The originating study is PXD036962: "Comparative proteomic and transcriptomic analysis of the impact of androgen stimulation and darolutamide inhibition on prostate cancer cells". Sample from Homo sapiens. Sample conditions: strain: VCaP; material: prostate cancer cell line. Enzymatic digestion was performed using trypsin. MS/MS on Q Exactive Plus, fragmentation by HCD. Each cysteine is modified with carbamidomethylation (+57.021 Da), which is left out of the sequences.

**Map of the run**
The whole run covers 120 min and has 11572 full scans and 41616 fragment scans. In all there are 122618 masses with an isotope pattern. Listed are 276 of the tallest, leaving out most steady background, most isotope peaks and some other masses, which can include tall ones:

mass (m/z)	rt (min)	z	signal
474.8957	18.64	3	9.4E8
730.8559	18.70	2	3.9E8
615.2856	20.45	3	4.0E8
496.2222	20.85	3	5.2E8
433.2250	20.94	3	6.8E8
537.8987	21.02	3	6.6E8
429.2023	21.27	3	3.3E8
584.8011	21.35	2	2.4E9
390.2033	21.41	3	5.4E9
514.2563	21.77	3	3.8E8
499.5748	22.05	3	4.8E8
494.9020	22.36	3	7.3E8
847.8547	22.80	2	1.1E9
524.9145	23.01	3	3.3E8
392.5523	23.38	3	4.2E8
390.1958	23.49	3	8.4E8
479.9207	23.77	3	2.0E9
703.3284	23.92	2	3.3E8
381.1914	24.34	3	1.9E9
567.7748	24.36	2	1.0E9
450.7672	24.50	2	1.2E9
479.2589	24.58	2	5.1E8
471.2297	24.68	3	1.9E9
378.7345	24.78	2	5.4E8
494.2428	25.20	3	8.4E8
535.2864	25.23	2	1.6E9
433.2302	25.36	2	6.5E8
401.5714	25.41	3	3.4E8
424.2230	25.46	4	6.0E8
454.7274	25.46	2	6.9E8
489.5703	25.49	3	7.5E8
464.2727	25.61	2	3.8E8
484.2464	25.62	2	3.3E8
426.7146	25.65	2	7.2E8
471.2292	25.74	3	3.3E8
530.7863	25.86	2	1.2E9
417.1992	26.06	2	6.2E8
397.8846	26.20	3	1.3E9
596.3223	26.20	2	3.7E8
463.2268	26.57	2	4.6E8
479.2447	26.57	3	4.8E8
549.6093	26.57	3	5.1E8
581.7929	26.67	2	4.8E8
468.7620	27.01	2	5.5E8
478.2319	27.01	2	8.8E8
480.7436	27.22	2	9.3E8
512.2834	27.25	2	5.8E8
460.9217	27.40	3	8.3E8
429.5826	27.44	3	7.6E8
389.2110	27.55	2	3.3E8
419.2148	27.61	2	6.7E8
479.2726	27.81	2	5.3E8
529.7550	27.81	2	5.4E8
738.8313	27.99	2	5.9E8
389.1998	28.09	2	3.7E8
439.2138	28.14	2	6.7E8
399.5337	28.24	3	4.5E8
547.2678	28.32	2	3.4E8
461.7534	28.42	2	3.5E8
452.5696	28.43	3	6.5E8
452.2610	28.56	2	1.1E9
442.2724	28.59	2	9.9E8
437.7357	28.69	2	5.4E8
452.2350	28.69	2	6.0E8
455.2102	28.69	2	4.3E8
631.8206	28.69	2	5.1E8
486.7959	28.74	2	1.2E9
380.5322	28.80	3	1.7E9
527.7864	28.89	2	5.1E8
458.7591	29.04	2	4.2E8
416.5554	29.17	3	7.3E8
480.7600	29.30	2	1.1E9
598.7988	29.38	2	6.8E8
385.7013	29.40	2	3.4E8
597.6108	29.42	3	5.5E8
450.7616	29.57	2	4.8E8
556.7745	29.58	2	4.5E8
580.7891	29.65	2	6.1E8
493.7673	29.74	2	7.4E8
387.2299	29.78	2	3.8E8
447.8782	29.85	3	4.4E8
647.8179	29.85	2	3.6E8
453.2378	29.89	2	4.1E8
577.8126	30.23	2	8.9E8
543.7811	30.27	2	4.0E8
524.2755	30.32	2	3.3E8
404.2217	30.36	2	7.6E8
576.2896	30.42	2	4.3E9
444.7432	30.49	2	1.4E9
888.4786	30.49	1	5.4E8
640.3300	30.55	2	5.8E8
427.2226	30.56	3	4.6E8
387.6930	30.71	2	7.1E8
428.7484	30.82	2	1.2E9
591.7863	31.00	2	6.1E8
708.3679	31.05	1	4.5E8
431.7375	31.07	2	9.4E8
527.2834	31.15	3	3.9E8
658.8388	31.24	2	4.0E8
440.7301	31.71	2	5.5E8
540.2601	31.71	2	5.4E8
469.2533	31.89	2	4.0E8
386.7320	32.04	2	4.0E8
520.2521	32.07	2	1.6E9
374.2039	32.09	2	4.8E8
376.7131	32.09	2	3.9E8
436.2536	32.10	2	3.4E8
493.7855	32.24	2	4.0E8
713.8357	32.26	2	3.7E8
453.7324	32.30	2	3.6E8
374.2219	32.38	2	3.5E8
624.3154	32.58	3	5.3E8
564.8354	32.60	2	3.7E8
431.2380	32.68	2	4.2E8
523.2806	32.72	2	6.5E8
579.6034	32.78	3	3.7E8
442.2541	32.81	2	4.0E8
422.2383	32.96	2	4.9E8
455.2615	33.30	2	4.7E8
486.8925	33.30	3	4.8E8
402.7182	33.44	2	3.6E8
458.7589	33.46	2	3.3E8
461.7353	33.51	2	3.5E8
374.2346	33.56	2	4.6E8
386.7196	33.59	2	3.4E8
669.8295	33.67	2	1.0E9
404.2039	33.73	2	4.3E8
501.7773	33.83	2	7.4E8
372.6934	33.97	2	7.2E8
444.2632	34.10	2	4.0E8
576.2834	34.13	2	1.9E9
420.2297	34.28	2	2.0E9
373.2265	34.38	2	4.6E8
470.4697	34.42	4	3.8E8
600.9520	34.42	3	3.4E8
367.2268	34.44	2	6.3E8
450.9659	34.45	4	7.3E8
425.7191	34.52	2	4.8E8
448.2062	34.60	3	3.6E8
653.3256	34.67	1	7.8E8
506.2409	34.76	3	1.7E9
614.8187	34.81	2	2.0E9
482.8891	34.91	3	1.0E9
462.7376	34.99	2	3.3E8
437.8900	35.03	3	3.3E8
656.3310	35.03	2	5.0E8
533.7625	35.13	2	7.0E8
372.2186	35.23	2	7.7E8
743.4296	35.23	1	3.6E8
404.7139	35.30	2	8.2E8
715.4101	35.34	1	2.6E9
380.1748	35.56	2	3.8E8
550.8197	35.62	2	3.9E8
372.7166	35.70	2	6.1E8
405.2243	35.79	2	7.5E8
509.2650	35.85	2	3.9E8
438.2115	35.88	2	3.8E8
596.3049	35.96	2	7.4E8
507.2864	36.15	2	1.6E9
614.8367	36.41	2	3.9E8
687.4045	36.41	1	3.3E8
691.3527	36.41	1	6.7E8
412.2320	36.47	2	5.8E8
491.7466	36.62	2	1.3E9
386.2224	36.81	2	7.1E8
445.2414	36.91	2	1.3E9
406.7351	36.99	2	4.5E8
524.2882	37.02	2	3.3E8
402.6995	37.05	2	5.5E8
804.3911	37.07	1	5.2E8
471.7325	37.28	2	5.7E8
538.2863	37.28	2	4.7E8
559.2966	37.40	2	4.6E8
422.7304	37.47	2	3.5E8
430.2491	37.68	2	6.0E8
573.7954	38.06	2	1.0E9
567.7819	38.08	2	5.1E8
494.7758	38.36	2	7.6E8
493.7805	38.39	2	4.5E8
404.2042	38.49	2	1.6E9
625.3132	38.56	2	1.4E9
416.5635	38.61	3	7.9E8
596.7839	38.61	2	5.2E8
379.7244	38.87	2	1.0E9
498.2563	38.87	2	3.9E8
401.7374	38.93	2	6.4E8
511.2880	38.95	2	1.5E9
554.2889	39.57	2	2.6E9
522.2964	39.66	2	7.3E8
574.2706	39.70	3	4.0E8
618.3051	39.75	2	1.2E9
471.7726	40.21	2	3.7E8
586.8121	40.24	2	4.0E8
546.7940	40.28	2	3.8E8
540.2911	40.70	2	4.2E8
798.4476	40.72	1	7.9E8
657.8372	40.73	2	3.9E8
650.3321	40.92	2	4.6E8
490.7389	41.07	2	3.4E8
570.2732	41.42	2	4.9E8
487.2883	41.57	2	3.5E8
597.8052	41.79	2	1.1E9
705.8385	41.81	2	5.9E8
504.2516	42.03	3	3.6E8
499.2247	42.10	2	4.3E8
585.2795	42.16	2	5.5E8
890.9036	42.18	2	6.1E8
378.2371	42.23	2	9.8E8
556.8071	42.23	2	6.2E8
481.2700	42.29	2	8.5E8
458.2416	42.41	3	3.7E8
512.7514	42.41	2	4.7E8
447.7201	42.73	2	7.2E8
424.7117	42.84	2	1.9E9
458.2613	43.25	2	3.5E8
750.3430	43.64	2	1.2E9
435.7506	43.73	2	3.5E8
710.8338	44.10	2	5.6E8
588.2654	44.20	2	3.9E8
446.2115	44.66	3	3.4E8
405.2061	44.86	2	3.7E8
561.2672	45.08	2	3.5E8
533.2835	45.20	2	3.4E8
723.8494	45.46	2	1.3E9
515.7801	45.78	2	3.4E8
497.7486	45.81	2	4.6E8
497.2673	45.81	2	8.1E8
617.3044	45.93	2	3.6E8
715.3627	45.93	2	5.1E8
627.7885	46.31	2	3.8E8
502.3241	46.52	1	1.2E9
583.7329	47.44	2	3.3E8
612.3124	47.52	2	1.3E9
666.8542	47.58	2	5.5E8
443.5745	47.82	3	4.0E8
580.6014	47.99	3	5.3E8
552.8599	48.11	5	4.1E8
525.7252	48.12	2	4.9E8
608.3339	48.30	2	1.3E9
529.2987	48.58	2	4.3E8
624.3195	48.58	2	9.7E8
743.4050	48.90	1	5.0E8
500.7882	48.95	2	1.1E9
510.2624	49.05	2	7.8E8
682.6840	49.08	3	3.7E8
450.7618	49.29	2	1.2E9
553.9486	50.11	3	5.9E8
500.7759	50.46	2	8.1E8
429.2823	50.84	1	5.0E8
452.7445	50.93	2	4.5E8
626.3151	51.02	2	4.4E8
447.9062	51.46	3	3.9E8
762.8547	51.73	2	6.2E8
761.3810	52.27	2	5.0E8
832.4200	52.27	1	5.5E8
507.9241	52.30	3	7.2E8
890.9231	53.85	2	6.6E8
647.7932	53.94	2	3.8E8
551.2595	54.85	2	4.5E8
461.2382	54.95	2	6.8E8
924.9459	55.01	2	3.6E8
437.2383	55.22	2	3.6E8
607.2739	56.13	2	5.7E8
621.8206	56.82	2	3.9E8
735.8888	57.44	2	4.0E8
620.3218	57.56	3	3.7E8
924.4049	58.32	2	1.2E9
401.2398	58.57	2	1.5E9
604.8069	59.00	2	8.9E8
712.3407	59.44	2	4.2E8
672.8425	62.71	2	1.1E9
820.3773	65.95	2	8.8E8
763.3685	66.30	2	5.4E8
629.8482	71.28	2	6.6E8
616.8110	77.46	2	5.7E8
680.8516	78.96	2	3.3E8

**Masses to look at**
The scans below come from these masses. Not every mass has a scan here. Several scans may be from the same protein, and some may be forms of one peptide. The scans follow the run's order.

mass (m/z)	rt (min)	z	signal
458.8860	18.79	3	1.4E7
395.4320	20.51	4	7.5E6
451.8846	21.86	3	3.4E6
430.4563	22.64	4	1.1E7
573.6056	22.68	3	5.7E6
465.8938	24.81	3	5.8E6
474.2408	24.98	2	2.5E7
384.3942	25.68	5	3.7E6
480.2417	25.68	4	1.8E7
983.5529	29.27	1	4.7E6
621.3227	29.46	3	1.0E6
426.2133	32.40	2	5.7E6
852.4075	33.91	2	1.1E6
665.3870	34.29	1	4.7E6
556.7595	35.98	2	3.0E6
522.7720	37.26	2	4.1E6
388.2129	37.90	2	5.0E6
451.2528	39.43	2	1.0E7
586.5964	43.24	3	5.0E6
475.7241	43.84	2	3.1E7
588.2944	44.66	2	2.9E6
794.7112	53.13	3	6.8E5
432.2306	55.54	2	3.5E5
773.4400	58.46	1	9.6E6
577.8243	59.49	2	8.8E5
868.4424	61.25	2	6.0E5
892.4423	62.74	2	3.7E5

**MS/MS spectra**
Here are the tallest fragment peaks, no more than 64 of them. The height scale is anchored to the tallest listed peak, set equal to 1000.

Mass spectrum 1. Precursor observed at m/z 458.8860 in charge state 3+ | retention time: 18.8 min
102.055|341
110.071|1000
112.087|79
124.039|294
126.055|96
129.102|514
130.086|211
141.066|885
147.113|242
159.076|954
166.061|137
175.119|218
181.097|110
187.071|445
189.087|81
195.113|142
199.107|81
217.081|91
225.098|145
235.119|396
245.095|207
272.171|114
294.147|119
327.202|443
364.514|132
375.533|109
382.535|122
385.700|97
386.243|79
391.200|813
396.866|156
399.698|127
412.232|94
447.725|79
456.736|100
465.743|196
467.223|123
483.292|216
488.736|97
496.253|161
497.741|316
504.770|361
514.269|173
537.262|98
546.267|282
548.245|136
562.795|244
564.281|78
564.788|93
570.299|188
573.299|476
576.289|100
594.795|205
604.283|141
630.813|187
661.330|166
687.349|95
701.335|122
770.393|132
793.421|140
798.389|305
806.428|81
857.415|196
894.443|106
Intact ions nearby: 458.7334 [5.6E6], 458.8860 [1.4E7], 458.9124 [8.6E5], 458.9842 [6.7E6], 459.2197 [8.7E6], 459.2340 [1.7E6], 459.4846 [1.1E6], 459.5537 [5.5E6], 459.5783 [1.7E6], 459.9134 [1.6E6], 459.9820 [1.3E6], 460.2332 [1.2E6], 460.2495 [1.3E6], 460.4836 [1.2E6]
Peptide candidates:
1) GEPPHSELHPM[+15.9949]K (confidence 99%)
Annotation:
110.071 → immonium H
159.076 → a2
391.200 → y3
129.102 → y1-H2O
187.071 → b2
327.202 → y3-CH4SO
102.055 → immonium E
497.741 → y8++
546.267 → y9++
562.795 → y10-CH4SO++
147.113 → y1
130.086 → y1-NH3
594.795 → y10++
465.743 → y8-CH4SO++
857.415 → y7
514.269 → y9-CH4SO++
661.330 → int. PPHSEL
396.866 → y10+++
793.421 → y7-CH4SO
548.245 → int. PPHSE
364.514 → y9+++
770.393 → y6
467.223 → int. HSEL
701.335 → int. PHSELH
294.147 → y2
537.262 → y9-H2O++
488.736 → y8-H2O++
385.700 → y6++

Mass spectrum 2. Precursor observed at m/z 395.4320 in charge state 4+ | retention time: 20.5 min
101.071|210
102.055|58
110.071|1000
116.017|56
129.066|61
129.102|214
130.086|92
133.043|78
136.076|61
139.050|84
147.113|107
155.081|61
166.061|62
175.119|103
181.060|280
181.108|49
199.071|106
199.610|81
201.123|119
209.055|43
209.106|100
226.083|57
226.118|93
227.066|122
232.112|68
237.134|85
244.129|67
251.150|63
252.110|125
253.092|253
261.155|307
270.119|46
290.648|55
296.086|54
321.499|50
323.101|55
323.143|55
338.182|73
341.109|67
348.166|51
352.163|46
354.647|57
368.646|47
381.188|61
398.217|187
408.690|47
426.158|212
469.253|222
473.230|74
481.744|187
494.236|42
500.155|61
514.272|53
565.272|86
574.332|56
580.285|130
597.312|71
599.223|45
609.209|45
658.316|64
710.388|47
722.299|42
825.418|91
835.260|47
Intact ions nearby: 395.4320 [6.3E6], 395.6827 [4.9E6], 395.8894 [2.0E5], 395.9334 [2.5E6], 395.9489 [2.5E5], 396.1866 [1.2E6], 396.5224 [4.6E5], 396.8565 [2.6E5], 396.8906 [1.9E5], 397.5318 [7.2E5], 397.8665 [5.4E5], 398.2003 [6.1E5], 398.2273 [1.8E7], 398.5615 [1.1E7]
Peptide candidates:
1) QDNCVHDLQAHNK (confidence 99%)
Annotation:
110.071 → immonium H
261.155 → y2
253.092 → int. HD
469.253 → y4
129.102 → y1-H2O
426.158 → b7-H2O++
101.071 → a1
481.744 → y8++
398.217 → y3
580.285 → y5-NH3
252.110 → int. HN
227.066 → b2-NH3
147.113 → y1
130.086 → y1-NH3
825.418 → y7
237.134 → int. VH
199.610 → y3++
133.043 → immonium C(cam)
473.230 → y8-NH3++
597.312 → y5
341.109 → b3-NH3
244.129 → y2-NH3
381.188 → y3-NH3
500.155 → b4-H2O
226.083 → b2-H2O
323.143 → int. AHN
290.648 → y5-NH3++
321.499 → y8+++
710.388 → y6
368.646 → b6-H2O++
352.163 → int. VHD
599.223 → b5-H2O
494.236 → int. HDLQ

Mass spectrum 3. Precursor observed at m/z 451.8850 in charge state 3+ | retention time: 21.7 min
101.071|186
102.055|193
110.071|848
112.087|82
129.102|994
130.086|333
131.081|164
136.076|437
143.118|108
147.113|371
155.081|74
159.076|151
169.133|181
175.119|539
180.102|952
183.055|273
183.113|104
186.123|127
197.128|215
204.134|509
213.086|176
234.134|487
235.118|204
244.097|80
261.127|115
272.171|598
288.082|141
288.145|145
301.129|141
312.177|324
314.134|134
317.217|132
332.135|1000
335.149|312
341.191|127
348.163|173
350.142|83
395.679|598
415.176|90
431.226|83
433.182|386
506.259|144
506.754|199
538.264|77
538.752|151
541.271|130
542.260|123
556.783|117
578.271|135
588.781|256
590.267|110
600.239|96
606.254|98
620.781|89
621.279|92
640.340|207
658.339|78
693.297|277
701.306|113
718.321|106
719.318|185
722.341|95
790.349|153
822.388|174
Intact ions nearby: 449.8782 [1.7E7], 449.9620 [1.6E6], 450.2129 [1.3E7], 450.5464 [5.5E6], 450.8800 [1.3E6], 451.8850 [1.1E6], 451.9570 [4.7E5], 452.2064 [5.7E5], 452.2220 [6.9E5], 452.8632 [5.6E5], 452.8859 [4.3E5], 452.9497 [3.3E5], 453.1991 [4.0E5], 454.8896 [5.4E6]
Peptide candidates:
1) LM[+15.9949]QDKEEM[+15.9949]IGK (confidence 90%)
Annotation:
129.102 → y1-H2O
204.134 → y2
147.113 → y1
130.086 → y1-NH3
588.781 → y10-CH4SO++
197.128 → b2-CH4SO
102.055 → immonium E
101.071 → immonium Q
538.752 → y9-NH3++
288.145 → y5-H2O++
317.217 → y3
186.123 → y2-H2O
261.127 → b2
722.341 → y6
621.279 → y10++ isotope
620.781 → y10++
658.339 → y6-CH4SO

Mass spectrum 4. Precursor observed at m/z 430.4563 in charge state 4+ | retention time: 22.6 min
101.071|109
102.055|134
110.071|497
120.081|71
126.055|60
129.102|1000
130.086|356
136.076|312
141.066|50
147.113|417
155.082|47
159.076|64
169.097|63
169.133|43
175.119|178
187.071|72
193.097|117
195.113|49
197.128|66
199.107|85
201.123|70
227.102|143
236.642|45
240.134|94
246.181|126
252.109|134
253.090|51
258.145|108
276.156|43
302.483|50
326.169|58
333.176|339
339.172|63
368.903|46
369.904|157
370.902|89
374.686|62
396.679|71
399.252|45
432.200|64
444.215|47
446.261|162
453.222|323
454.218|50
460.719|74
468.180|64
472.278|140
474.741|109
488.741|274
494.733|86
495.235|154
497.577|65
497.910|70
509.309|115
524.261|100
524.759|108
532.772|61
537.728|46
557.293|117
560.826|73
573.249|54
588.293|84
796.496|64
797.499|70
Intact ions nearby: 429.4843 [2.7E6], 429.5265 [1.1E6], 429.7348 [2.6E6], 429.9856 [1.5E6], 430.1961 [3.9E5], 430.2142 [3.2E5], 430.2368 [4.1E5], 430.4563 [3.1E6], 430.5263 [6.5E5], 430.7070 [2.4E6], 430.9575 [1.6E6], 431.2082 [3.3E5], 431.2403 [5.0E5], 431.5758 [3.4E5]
Peptide candidates:
1) IDHYRHT[+79.9663]AAQLGEK (confidence 95%)
Annotation:
129.102 → y1-H2O
110.071 → immonium H
147.113 → y1
130.086 → y1-NH3
333.176 → y3
453.222 → b7-H3PO4++
136.076 → immonium Y
488.741 → b8-H3PO4++
446.261 → y4
102.055 → immonium E
557.293 → y5-NH3
101.071 → immonium Q
258.145 → y2-H2O
524.759 → b9-H3PO4++ isotope
524.261 → b9-H3PO4++
588.293 → b10-H3PO4++
187.071 → int. GE
201.123 → a2
159.076 → int. GE-CO
573.249 → b9++
537.728 → b8++
276.156 → y2

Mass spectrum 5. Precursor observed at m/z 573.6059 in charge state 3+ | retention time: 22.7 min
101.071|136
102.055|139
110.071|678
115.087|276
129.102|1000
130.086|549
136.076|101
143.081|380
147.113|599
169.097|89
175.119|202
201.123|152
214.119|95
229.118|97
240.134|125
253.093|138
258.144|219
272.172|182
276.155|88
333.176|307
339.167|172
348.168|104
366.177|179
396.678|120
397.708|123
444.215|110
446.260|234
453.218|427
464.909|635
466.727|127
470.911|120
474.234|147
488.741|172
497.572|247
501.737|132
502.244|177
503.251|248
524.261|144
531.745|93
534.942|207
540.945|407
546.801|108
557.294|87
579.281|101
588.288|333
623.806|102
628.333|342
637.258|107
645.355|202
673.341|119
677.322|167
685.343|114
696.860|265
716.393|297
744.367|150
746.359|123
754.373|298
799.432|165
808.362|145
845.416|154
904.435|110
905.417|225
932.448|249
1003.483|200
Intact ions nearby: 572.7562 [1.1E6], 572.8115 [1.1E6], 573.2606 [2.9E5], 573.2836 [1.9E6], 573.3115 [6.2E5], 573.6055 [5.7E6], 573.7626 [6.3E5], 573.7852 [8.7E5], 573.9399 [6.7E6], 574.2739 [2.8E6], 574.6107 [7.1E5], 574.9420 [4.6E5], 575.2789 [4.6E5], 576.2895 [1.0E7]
Same neutral mass as scan 4, in a different charge state and at about the same time. Recurring here: scan 4's y1, y2, y3 and y4.
Peptide candidates:
1) IDHYRHT[+79.9663]AAQLGEK (confidence 98%)
Annotation:
129.102 → y1-H2O
110.071 → immonium H
147.113 → y1
130.086 → y1-NH3
453.218 → b7-H3PO4++
540.945 → parent-H3PO4+++
143.081 → int. AA
628.333 → y6-NH3
588.288 → b10-H3PO4++
333.176 → y3
754.373 → y13-H3PO4++
716.393 → y7
115.087 → int. AA-CO
696.860 → y12-H3PO4++
446.260 → y4
258.144 → y2-H2O
645.355 → y6
366.177 → b3
488.741 → b8-H3PO4++
677.322 → y11++
799.432 → y8-H3PO4
201.123 → a2
524.261 → b9-H3PO4++
102.055 → immonium E
253.093 → int. DH
101.071 → immonium Q
673.341 → b12-H3PO4++
685.343 → b5
546.801 → y10-H3PO4++
348.168 → b3-H2O
136.076 → immonium Y
229.118 → b2
276.155 → y2
557.294 → y5-NH3

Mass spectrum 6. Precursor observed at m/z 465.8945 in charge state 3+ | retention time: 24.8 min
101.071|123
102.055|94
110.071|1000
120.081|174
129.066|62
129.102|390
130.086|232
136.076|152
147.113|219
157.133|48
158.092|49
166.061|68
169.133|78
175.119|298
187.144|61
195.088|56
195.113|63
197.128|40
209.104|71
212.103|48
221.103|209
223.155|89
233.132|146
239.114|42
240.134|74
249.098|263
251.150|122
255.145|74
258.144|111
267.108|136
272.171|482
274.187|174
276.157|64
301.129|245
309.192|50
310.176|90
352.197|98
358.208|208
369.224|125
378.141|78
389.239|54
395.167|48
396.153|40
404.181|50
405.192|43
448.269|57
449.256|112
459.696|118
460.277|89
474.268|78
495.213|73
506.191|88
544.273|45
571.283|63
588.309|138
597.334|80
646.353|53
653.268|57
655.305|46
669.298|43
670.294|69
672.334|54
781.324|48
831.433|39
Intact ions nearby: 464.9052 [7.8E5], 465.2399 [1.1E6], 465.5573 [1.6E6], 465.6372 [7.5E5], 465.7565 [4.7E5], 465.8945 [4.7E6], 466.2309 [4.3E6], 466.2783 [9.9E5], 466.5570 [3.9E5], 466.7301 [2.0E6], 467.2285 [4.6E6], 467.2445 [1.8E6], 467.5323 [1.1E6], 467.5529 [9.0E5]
Peptide candidates:
1) EHEQFQHAIEK (confidence 99%)
Annotation:
110.071 → immonium H
129.102 → y1-H2O
249.098 → b2-H2O
130.086 → y1-NH3
147.113 → y1
120.081 → immonium F
267.108 → b2
101.071 → immonium Q
459.696 → b7-H2O++
258.144 → y2-H2O
102.055 → a1
460.277 → y4
597.334 → y5
378.141 → b3-H2O
495.213 → b8-H2O++
276.157 → y2
653.268 → b5-H2O
389.239 → y3
395.167 → int. HEQ
781.324 → b6-H2O
239.114 → a2
396.153 → b3

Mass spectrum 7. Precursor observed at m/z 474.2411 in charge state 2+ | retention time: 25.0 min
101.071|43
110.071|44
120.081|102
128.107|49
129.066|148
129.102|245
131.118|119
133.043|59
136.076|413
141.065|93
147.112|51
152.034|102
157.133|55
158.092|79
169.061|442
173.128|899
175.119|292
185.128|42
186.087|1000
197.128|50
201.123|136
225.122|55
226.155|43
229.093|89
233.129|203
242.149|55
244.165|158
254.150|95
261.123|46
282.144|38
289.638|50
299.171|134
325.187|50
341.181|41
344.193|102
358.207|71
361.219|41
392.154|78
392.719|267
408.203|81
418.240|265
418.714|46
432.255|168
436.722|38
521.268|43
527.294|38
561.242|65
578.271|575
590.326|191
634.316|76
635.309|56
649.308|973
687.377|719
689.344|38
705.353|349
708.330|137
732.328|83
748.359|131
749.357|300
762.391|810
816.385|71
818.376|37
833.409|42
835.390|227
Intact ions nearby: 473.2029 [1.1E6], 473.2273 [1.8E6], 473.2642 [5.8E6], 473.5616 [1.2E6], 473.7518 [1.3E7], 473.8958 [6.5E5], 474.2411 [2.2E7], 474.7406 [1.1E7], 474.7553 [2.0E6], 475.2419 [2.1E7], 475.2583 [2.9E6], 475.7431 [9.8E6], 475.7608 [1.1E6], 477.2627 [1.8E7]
Peptide candidates:
1) GQLACGSVR (confidence 99%)
Annotation:
186.087 → b2
649.308 → y6
762.391 → y7
578.271 → y5
169.061 → b2-NH3
175.119 → y1
418.240 → y4
299.171 → b3
344.193 → y3-NH3
158.092 → a2
561.242 → y5-NH3
133.043 → immonium C(cam)
157.133 → int. LA-CO
242.149 → int. QL
289.638 → y5++
101.071 → immonium Q
185.128 → int. LA
361.219 → y3
436.722 → y8-H2O++
282.144 → b3-NH3

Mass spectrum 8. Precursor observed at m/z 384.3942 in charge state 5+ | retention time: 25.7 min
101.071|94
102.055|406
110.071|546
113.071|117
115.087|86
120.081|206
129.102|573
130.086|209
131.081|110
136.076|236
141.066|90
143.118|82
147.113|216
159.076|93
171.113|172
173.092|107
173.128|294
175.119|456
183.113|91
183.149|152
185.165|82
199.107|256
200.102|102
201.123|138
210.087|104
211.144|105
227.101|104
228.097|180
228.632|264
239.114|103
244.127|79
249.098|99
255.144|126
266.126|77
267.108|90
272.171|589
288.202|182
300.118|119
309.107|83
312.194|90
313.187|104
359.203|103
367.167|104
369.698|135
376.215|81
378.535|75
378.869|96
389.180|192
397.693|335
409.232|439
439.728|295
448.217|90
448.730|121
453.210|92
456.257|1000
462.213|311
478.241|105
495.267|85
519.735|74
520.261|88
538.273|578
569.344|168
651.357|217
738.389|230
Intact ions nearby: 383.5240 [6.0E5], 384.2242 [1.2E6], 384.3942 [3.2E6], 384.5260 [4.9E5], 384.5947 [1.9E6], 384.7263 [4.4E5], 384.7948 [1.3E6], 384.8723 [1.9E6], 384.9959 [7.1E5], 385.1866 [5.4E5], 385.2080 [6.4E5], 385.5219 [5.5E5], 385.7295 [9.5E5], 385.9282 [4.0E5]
Peptide candidates:
1) KTHQPSDEVGTSIEHPR (confidence 99%)
Annotation:
272.171 → y2
538.273 → y4
110.071 → immonium H
175.119 → y1
409.232 → y3
102.055 → immonium E
397.693 → b7++
462.213 → b8++
439.728 → y8-H2O++
738.389 → y6
651.357 → y5
389.180 → b7-NH3++
369.698 → y6++
255.144 → y2-NH3
448.730 → y8++
300.118 → int. PSD
478.241 → b4-NH3
101.071 → immonium Q
453.210 → b8-H2O++
520.261 → y4-H2O
495.267 → b4

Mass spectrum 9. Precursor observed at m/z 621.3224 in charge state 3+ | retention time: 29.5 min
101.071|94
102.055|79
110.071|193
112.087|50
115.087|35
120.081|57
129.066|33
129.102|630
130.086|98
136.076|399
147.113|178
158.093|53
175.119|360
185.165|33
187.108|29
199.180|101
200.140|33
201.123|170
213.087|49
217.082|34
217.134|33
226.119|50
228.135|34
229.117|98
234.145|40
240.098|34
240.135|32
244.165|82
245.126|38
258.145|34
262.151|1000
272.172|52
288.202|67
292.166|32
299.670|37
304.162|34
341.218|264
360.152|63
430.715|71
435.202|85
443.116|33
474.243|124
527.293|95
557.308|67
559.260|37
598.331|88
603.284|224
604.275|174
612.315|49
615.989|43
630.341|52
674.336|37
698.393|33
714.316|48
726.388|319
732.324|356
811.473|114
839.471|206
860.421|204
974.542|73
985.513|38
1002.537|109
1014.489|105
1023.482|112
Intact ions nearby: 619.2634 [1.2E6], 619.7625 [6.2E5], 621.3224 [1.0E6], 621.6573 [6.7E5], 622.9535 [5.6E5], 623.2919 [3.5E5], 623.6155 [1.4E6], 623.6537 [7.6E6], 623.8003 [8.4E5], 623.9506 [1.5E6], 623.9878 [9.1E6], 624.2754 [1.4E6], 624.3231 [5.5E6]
Peptide candidates:
1) RLQEAQLYKEEGNQR (confidence 99%)
Annotation:
136.076 → immonium Y
175.119 → y1
732.324 → y6
726.388 → b6
603.284 → y5
839.471 → b7
860.421 → y7
474.243 → y4
811.473 → a7
1023.482 → y8
1002.537 → b8
527.293 → b4
101.071 → immonium Q
598.331 → b5
102.055 → immonium E
974.542 → a8
430.715 → y7++
557.308 → b9-NH3++
158.093 → y1-NH3
630.341 → b10++
112.087 → immonium R-NH3
714.316 → y6-H2O
985.513 → b8-NH3
299.670 → b5++
698.393 → a6

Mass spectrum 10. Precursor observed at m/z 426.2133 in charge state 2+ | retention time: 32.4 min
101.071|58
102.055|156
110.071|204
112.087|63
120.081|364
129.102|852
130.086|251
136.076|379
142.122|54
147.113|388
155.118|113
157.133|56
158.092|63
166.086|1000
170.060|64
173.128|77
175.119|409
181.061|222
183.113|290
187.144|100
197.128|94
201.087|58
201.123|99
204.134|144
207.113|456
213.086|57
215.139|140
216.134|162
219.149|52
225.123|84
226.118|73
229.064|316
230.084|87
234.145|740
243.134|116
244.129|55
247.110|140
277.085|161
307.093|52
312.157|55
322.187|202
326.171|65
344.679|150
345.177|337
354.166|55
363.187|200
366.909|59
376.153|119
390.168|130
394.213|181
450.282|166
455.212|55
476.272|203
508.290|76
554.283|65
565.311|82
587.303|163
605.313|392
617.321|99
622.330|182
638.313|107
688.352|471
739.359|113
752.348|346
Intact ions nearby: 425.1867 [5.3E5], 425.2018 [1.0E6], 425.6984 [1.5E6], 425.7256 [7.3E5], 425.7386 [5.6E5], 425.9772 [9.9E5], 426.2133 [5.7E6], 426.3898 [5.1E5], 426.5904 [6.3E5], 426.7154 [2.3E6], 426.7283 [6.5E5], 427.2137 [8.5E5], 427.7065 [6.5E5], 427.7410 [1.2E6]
Peptide candidates:
1) VM[+15.9949]ELESK (confidence 99%)
Annotation:
129.102 → y1-H2O
234.145 → y2
688.352 → y6-CH4SO
605.313 → y5
147.113 → y1
752.348 → y6
345.177 → y3-H2O
183.113 → b2-CH4SO
130.086 → y1-NH3
476.272 → y4
363.187 → y3
394.213 → parent-CH4SO++
587.303 → y5-H2O
216.134 → y2-H2O
102.055 → immonium E
247.110 → b2
390.168 → int. M[+15.9949]EL
376.153 → b3
554.283 → b5-CH4SO
312.157 → b3-CH4SO

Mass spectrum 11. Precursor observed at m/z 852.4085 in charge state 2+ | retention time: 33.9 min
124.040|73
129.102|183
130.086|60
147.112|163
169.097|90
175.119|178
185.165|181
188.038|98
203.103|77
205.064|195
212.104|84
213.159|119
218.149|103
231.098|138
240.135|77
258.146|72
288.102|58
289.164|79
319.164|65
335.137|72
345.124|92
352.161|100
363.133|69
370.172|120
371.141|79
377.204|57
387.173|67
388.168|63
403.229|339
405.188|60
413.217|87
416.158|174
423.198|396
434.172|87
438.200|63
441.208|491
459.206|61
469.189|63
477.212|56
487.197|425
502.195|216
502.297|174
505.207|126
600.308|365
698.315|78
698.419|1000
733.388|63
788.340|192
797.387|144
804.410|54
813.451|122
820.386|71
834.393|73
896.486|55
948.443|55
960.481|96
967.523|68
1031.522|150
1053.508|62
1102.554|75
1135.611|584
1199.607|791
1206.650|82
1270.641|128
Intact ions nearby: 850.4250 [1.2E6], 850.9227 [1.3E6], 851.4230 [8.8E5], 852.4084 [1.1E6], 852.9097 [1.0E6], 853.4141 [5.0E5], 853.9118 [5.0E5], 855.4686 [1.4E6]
Peptide candidates:
1) GM[+15.9949]GTAAPAAM[+15.9949]DPVVGQAK (confidence 99%)
Annotation:
698.419 → y7
1199.607 → y12
1135.611 → y12-CH4SO
441.208 → b6-CH4SO
487.197 → b6-H2O
600.308 → y12++
403.229 → y4
502.195 → int. PAAM[+15.9949]D
205.064 → b2
129.102 → y1-H2O
502.297 → y5
416.158 → b5-H2O
147.112 → y1
1031.522 → y10
1270.641 → y13
505.207 → b6
813.451 → y8
370.172 → b5-CH4SO
218.149 → y2
960.481 → y9
345.124 → b4-H2O
169.097 → int. AP
434.172 → b5
1206.650 → y13-CH4SO
240.135 → int. AAP
1102.554 → y11
335.137 → a4
363.133 → b4
967.523 → y10-CH4SO
130.086 → y1-NH3
477.212 → a6
896.486 → y9-CH4SO

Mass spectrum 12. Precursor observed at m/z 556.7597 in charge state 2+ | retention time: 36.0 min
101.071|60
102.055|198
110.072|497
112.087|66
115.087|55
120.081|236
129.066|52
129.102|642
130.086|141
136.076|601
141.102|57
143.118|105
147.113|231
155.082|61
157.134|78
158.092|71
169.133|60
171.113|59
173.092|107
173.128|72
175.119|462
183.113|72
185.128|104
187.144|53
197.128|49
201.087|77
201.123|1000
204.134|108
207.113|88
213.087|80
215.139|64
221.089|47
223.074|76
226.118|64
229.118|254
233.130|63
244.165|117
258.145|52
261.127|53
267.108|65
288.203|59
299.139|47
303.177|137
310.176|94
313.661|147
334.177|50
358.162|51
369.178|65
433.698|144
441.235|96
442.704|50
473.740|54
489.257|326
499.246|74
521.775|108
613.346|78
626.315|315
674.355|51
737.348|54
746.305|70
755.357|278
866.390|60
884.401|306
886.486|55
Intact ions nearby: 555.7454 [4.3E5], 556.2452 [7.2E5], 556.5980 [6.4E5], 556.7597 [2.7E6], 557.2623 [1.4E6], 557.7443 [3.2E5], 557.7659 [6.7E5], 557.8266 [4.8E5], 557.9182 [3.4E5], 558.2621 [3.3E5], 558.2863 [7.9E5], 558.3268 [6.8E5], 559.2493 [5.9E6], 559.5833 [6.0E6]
Peptide candidates:
1) DLEEHWQR (confidence 99%)
Annotation:
201.123 → a2
110.072 → immonium H
175.119 → y1
489.257 → y3
626.315 → y4
884.401 → y6
755.357 → y5
229.118 → b2
102.055 → immonium E
313.661 → y4++
433.698 → y6-H2O++
303.177 → y2
499.246 → y7++
158.092 → y1-NH3
112.087 → immonium R-NH3
267.108 → int. EH
369.178 → y5-H2O++
101.071 → immonium Q
866.390 → y6-H2O
737.348 → y5-H2O
358.162 → b3
442.704 → y6++

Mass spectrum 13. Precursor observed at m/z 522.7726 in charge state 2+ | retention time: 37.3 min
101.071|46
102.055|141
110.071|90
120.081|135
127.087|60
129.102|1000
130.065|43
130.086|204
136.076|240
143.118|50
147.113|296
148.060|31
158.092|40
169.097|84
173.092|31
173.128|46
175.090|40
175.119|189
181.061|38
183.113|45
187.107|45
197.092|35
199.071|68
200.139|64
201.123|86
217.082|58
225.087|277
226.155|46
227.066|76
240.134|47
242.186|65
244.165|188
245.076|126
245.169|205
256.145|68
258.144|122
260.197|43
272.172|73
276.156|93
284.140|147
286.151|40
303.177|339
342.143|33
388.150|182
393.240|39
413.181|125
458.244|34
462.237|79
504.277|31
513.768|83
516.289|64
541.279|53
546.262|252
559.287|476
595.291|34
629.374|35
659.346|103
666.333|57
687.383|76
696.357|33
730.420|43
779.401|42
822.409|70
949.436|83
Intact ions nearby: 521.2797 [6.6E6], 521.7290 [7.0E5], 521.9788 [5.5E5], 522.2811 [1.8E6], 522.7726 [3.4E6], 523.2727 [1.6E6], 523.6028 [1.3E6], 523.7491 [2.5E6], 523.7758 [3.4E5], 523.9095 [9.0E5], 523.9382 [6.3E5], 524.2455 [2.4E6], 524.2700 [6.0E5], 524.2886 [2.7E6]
Peptide candidates:
1) EDLKPWEK (confidence 99%)
Annotation:
129.102 → y1-H2O
559.287 → y4
147.113 → y1
130.086 → y1-NH3
102.055 → a1
245.076 → b2
413.181 → int. PWE
258.144 → y2-H2O
276.156 → y2
513.768 → parent-H2O++
462.237 → y3
227.066 → b2-H2O
687.383 → y5
217.082 → a2
541.279 → y4-H2O

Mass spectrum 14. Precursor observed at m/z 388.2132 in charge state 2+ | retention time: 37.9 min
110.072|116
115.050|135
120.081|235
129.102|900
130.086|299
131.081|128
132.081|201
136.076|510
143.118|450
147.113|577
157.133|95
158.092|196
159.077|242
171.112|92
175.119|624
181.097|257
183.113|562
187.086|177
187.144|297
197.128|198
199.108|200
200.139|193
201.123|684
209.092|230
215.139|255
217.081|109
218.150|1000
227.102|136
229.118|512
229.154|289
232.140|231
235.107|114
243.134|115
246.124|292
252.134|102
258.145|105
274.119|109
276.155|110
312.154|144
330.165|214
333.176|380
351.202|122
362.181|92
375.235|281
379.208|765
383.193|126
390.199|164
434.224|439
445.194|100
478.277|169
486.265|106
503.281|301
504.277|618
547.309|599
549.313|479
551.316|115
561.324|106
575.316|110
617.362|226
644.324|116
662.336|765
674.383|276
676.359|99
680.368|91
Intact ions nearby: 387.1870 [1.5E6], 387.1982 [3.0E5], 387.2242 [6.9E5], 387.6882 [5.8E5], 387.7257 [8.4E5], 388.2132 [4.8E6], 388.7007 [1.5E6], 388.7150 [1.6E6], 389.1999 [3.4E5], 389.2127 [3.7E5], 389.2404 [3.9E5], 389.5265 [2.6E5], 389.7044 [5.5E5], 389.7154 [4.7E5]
Peptide candidates:
1) LDLTDAK (confidence 99%)
Annotation:
218.150 → y2
129.102 → y1-H2O
379.208 → parent-H2O++
662.336 → y6
201.123 → a2
547.309 → y5
147.113 → y1
229.118 → b2
434.224 → y4
333.176 → y3
130.086 → y1-NH3
330.165 → int. DLT
200.139 → y2-H2O
312.154 → int. DLT-H2O
644.324 → y6-H2O
445.194 → int. DLTD

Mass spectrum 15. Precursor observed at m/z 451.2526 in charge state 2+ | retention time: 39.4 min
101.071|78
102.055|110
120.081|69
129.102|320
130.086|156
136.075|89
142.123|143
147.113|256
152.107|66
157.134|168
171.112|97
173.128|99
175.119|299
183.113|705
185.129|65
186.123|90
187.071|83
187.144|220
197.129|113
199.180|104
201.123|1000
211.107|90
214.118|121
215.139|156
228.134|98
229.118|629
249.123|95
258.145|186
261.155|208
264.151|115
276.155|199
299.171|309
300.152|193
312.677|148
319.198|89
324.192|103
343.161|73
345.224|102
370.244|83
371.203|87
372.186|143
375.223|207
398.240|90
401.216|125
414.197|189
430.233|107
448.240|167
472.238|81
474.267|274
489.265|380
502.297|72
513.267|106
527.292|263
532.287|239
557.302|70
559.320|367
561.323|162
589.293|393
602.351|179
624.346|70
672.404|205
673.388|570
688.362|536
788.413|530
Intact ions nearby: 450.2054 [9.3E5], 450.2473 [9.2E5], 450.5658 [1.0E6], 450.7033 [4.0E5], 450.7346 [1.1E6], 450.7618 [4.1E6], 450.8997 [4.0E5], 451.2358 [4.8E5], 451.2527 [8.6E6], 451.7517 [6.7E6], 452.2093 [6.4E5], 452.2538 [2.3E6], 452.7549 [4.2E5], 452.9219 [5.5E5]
Peptide candidates:
1) LDAINVEK (confidence 99%)
Annotation:
201.123 → a2
229.118 → b2
673.388 → y6
788.413 → y7
489.265 → y4
129.102 → y1-H2O
299.171 → int. AIN
147.113 → y1
375.223 → y3
276.155 → y2
300.152 → b3
414.197 → int. DAIN
258.145 → y2-H2O
602.351 → y5
130.086 → y1-NH3
102.055 → immonium E
398.240 → int. AINV
211.107 → b2-H2O
472.238 → y4-NH3
343.161 → int. NVE
Likely also present: LTVDEAVR, charge 2, m/z 451.75; its peaks: y1 175.119, b2 215.139, y3 345.224, y4 474.267, y5 589.293, y6 688.362

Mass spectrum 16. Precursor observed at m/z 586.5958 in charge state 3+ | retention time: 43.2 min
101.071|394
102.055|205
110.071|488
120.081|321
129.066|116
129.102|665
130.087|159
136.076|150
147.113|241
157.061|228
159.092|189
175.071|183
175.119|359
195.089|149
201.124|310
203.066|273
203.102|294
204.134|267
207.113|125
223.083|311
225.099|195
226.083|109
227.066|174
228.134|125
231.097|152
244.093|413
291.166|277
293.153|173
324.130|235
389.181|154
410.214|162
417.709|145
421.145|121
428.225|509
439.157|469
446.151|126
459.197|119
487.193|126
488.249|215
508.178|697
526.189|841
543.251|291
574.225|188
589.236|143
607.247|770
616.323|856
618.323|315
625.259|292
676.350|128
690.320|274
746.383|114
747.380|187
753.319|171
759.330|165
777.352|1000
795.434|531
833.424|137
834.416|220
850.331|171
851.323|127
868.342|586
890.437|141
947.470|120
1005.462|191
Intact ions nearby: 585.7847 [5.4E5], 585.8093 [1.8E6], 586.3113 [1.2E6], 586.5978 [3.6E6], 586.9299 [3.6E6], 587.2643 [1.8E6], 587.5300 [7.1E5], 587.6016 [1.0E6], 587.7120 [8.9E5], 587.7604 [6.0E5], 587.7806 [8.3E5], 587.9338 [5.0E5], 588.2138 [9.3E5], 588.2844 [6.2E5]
Peptide candidates:
1) [+27.9949]-GHTDSVQDISFDHSGK (confidence 90%)
Annotation:
777.352 → y7
526.189 → b5
607.247 → b6-H2O
508.178 → b5-H2O
129.102 → y1-H2O
868.342 → b8
428.225 → y4
110.071 → immonium H
439.157 → b4
244.093 → int. QD
101.071 → immonium Q
120.081 → immonium F
223.083 → b2
201.124 → int. IS
625.259 → b6
543.251 → y5
291.166 → y3
690.320 → y6
203.066 → int. DS
204.134 → y2
147.113 → y1
324.130 → b3
225.099 → int. HS
1005.462 → y9
175.071 → int. DS-CO
850.331 → b8-H2O
753.319 → b7
410.214 → y4-H2O
130.087 → y1-NH3
389.181 → y7++
195.089 → a2
890.437 → y8
851.323 → b8-NH3
487.193 → int. SFDH
228.134 → int. VQ
421.145 → b4-H2O

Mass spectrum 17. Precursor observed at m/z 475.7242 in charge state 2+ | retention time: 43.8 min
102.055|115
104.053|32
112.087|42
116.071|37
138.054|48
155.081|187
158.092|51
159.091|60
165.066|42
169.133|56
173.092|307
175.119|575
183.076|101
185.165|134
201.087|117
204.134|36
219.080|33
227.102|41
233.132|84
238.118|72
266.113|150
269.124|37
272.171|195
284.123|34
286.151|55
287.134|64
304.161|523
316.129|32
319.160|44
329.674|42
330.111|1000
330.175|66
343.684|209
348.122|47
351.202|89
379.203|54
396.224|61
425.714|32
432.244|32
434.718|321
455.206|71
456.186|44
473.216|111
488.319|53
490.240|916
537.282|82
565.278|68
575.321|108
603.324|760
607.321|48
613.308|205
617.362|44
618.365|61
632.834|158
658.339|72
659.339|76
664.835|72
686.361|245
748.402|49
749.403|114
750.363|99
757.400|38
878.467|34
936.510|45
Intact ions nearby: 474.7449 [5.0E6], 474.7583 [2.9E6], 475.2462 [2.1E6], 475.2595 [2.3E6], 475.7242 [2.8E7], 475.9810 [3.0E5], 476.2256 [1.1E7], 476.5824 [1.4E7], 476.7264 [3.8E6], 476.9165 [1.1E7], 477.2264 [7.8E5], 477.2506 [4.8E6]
Peptide candidates:
1) EAM[+15.9949]LWER (confidence 99%)
Annotation:
330.111 → b3-H2O
490.240 → y3
603.324 → y4
175.119 → y1
304.161 → y2
173.092 → a2
686.361 → y5-CH4SO
201.087 → b2
102.055 → a1
473.216 → y3-NH3
183.076 → b2-H2O
750.363 → y5
287.134 → y2-NH3
159.091 → immonium W
286.151 → y2-H2O
158.092 → y1-NH3
348.122 → b3
112.087 → immonium R-NH3
757.400 → y6-CH4SO
284.123 → b3-CH4SO
219.080 → int. AM[+15.9949]
104.053 → immonium M
316.129 → int. WE

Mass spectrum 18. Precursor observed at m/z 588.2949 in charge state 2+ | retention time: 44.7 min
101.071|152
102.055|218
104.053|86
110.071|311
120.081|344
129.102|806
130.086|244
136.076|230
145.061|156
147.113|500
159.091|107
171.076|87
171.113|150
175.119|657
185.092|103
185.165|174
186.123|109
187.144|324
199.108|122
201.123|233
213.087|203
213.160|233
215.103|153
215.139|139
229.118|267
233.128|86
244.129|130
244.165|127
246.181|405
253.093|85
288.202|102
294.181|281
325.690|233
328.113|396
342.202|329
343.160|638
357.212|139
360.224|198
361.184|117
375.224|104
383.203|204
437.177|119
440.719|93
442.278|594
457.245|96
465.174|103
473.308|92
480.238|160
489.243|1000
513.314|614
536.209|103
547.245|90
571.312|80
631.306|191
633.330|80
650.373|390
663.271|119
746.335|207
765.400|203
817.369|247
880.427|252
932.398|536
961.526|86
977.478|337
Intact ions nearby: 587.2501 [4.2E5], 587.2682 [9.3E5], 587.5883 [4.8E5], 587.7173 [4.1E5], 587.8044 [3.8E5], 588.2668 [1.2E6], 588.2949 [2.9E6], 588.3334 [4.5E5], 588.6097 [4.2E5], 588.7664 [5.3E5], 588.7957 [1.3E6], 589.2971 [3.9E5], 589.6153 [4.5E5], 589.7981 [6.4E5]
Peptide candidates:
1) [+27.9949]-GLPDDHAGPIR (confidence 85%)
Annotation:
489.243 → y9++
175.119 → y1
513.314 → y5
442.278 → y4
328.113 → int. PDD
650.373 → y6
977.478 → y9
110.071 → immonium H
880.427 → y8
325.690 → y6++
383.203 → y7++
765.400 → y7
480.238 → y9-H2O++
171.113 → a2
199.108 → b2
663.271 → b6
536.209 → int. PDDHA
465.174 → int. PDDH
288.202 → y2
440.719 → y8++

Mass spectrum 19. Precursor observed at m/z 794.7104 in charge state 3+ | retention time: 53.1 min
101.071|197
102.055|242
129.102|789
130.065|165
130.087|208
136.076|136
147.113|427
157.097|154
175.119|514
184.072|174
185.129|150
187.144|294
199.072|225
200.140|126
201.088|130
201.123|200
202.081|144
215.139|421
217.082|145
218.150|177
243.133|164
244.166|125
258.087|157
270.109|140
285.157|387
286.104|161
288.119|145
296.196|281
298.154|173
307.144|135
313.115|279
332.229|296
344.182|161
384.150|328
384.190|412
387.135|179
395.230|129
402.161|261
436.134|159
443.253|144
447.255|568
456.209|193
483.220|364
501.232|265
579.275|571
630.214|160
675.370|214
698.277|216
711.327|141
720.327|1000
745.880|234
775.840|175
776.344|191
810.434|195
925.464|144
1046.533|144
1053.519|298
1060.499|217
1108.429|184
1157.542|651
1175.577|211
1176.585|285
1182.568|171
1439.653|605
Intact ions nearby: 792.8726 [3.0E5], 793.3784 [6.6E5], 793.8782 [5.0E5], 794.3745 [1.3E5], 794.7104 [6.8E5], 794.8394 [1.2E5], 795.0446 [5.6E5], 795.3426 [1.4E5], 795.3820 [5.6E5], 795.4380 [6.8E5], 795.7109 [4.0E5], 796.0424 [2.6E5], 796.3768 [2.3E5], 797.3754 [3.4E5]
Peptide candidates:
1) GGSEAVVTLEPCEGADTYVN[+0.9840]GKK (confidence 99%)
Annotation:
720.327 → y13++
129.102 → y1-H2O
1439.653 → y13
447.255 → y4
147.113 → y1
483.220 → b6-H2O
384.150 → b5-H2O
1053.519 → y10
332.229 → y3
313.115 → b4-H2O
501.232 → b6
402.161 → b5
102.055 → immonium E
130.087 → y1-NH3
810.434 → y7
776.344 → y14-H2O++ isotope
387.135 → int. EPC
775.840 → y14-H2O++
184.072 → b3-H2O
1182.568 → y11
344.182 → int. TLE
630.214 → int. PCEGAD
288.119 → int. SEA
925.464 → y8
202.081 → b3
711.327 → y13-H2O++
270.109 → int. SEA-H2O
136.076 → immonium Y

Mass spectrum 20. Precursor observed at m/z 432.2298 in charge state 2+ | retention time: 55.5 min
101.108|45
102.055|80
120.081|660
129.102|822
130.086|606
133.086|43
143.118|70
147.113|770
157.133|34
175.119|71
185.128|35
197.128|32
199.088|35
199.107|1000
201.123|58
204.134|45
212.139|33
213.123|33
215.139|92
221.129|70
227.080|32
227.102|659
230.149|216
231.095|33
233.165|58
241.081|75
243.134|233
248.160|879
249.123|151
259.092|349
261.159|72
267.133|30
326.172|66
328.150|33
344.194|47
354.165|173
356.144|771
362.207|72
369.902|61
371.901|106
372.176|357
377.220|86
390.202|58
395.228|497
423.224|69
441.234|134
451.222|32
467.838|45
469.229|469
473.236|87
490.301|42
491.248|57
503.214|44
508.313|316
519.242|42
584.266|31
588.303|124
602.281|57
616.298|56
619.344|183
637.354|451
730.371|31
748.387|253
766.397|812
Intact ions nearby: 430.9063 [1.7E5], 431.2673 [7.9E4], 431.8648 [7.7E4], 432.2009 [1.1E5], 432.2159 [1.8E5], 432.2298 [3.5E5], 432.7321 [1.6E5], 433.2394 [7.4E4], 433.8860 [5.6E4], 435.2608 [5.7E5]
Peptide candidates:
1) PEELFTK (confidence 99%)
Annotation:
199.107 → a2
248.160 → y2
129.102 → y1-H2O
766.397 → y6
356.144 → b3
147.113 → y1
120.081 → immonium F
227.102 → b2
130.086 → y1-NH3
395.228 → y3
469.229 → b4
637.354 → y5
372.176 → int. EEL
259.092 → int. EE
508.313 → y4
748.387 → y6-H2O
243.134 → int. EL
230.149 → y2-H2O
619.344 → y5-H2O
354.165 → int. EEL-H2O
249.123 → int. FT
441.234 → a4
588.303 → a5
215.139 → int. EL-CO
377.220 → y3-H2O
102.055 → immonium E
241.081 → int. EE-H2O
261.159 → int. LF
362.207 → int. LFT
221.129 → int. FT-CO
423.224 → parent-H2O++
390.202 → int. ELF
233.165 → int. LF-CO
491.248 → int. ELFT
616.298 → b5
344.194 → int. LFT-H2O
101.108 → immonium K
519.242 → int. EELF
490.301 → y4-H2O
231.095 → int. EE-CO
328.150 → a3
451.222 → b4-H2O

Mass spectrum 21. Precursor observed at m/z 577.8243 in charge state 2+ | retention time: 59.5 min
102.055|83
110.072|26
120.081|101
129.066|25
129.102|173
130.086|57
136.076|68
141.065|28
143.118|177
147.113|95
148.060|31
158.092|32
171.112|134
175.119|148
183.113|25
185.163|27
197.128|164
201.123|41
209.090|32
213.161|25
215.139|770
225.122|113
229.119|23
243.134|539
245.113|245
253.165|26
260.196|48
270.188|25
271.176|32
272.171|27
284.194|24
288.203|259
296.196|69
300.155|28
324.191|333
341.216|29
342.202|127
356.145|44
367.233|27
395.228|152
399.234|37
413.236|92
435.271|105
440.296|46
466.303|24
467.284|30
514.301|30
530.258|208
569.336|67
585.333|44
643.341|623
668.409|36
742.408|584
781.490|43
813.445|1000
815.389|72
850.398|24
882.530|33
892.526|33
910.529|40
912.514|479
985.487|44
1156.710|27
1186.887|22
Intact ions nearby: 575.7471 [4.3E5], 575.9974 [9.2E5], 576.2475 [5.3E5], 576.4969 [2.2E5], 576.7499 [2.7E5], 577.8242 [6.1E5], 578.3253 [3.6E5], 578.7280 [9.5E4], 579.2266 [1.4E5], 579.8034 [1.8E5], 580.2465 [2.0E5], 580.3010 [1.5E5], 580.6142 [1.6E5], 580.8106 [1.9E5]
Peptide candidates:
1) ELVAVLREPE (confidence 99%)
Annotation:
813.445 → y7
215.139 → a2
643.341 → y5
742.408 → y6
243.134 → b2
912.514 → y8
324.191 → b3-H2O
245.113 → y2
530.258 → y4
143.118 → int. VA-CO
395.228 → b4-H2O
171.112 → int. VA
342.202 → b3
225.122 → b2-H2O
413.236 → b4
102.055 → a1
440.296 → int. AVLR
356.145 → y3-H2O
781.490 → b7
910.529 → b8
399.234 → int. LRE
892.526 → b8-H2O
148.060 → y1
185.163 → int. LV-CO
213.161 → int. LV
284.194 → int. LVA

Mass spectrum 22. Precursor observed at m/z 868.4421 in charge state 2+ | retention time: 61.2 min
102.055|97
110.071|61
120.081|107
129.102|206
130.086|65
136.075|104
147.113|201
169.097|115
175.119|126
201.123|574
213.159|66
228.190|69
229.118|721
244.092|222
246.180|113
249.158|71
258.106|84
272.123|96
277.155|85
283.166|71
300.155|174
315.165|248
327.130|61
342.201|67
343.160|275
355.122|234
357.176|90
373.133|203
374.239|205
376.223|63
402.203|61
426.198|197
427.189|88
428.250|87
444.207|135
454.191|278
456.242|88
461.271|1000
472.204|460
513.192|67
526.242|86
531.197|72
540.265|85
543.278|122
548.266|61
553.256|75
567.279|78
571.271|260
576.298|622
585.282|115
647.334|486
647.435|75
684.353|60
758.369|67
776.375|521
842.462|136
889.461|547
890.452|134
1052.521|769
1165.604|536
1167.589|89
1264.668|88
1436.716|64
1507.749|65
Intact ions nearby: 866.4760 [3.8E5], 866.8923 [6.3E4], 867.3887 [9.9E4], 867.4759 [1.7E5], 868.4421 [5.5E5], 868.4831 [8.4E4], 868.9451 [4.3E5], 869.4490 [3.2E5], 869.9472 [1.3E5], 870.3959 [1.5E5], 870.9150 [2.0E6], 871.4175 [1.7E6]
Peptide candidates:
1) VEAGDVIYIEAN[+0.9840]SGAVK (confidence 99%)
Annotation:
461.271 → y5
1052.521 → y10
229.118 → b2
576.298 → y6
201.123 → a2
889.461 → y9
1165.604 → y11
776.375 → y8
647.334 → y7
472.204 → b5
454.191 → b5-H2O
343.160 → int. AGDV
571.271 → b6
315.165 → int. SGAV
244.092 → int. AGD
129.102 → y1-H2O
374.239 → y4
373.133 → int. EAGD
147.113 → y1
300.155 → b3
444.207 → a5
543.278 → a6
246.180 → y2
136.075 → immonium Y
102.055 → immonium E
272.123 → int. GDV
357.176 → b4
1264.668 → y12
277.155 → int. IY
258.106 → int. EAG
553.256 → b6-H2O
249.158 → int. IY-CO
758.369 → y8-H2O
213.159 → int. VI
130.086 → y1-NH3
1507.749 → y15
1436.716 → y14
376.223 → int. VIY
684.353 → b7

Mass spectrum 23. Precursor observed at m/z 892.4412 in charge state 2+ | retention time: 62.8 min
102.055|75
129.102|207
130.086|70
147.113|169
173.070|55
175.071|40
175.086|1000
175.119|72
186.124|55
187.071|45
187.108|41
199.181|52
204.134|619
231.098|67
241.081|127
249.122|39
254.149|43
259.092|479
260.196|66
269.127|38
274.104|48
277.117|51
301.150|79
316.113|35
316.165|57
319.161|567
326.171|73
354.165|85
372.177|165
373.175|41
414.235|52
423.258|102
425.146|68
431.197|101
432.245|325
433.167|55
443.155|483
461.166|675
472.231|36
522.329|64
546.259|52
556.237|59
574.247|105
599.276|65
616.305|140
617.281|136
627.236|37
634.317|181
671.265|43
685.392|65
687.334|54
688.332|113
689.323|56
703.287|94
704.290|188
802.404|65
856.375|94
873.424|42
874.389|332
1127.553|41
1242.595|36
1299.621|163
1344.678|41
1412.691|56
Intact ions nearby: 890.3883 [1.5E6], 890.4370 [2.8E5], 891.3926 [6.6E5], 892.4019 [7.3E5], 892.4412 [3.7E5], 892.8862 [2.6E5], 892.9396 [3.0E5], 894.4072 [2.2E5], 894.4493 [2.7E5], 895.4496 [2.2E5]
Peptide candidates:
1) EEIIGN[+0.9840]GEQQYVYLK (confidence 98%)
Annotation:
259.092 → b2
129.102 → y1-H2O
147.113 → y1
372.177 → b3
1299.621 → y11
241.081 → b2-H2O
423.258 → y3
354.165 → b3-H2O
102.055 → a1
130.086 → y1-NH3
231.098 → a2
260.196 → y2
685.392 → y5
522.329 → y4
1412.691 → y12
1242.595 → y10

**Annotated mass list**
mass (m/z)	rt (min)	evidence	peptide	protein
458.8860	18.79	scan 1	GEPPHSELHPM[+15.9949]K	STK24
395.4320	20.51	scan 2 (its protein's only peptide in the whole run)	QDNCVHDLQAHNK	TBL1XR1 (rests on one peptide)
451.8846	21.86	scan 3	LM[+15.9949]QDKEEM[+15.9949]IGK	PAWR
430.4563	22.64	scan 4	IDHYRHT[+79.9663]AAQLGEK	SLC12A2
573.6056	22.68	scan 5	IDHYRHT[+79.9663]AAQLGEK	SLC12A2
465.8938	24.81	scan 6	EHEQFQHAIEK	TRIO
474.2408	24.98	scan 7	GQLACGSVR	CARS2
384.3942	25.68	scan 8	KTHQPSDEVGTSIEHPR	POP1
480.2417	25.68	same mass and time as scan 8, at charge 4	KTHQPSDEVGTSIEHPR	POP1
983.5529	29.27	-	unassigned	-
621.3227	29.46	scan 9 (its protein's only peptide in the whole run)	RLQEAQLYKEEGNQR	TTC9C (rests on one peptide)
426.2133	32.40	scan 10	VM[+15.9949]ELESK	PAFAH1B1
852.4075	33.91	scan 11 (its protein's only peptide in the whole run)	GM[+15.9949]GTAAPAAM[+15.9949]DPVVGQAK	SMG9 (rests on one peptide)
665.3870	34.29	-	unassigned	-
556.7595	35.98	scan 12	DLEEHWQR	EVI5
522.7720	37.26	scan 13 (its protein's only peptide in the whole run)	EDLKPWEK	IBTK (rests on one peptide)
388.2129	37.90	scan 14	LDLTDAK	ARID4B
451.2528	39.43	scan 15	LDAINVEK	RABGGTB
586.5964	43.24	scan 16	[+27.9949]-GHTDSVQDISFDHSGK	PAFAH1B1
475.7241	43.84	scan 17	EAM[+15.9949]LWER	CARS2 (or a close relative)
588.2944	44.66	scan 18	[+27.9949]-GLPDDHAGPIR	AARSD1
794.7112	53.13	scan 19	GGSEAVVTLEPCEGADTYVN[+0.9840]GKK	KIF1A
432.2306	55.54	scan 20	PEELFTK	STK24 (or a close relative)
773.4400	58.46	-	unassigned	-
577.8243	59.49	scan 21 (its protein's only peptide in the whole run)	ELVAVLREPE	PMF1 (rests on one peptide)
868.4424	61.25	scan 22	VEAGDVIYIEAN[+0.9840]SGAVK	RUVBL1
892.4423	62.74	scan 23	EEIIGN[+0.9840]GEQQYVYLK	LACTB2

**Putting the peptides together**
- Scans 1 and 20: 2 peptides of Serine/threonine-protein kinase 24 (STK24, Q9Y6E0). These scans cover residues 32-38 and 227-238 of its 443 residues. 1 of the peptides could also come from a close relative.
- Scans 7 and 17: 2 peptides of Probable cysteine--tRNA ligase, mitochondrial (CARS2, Q9HA77). These scans cover residues 383-398 of its 564 residues. 1 of the peptides could also come from a close relative.
- Scans 10 and 16: 2 peptides of Platelet-activating factor acetylhydrolase IB subunit beta (PAFAH1B1, P43034). These scans cover residues 65-71 and 148-163 of its 410 residues.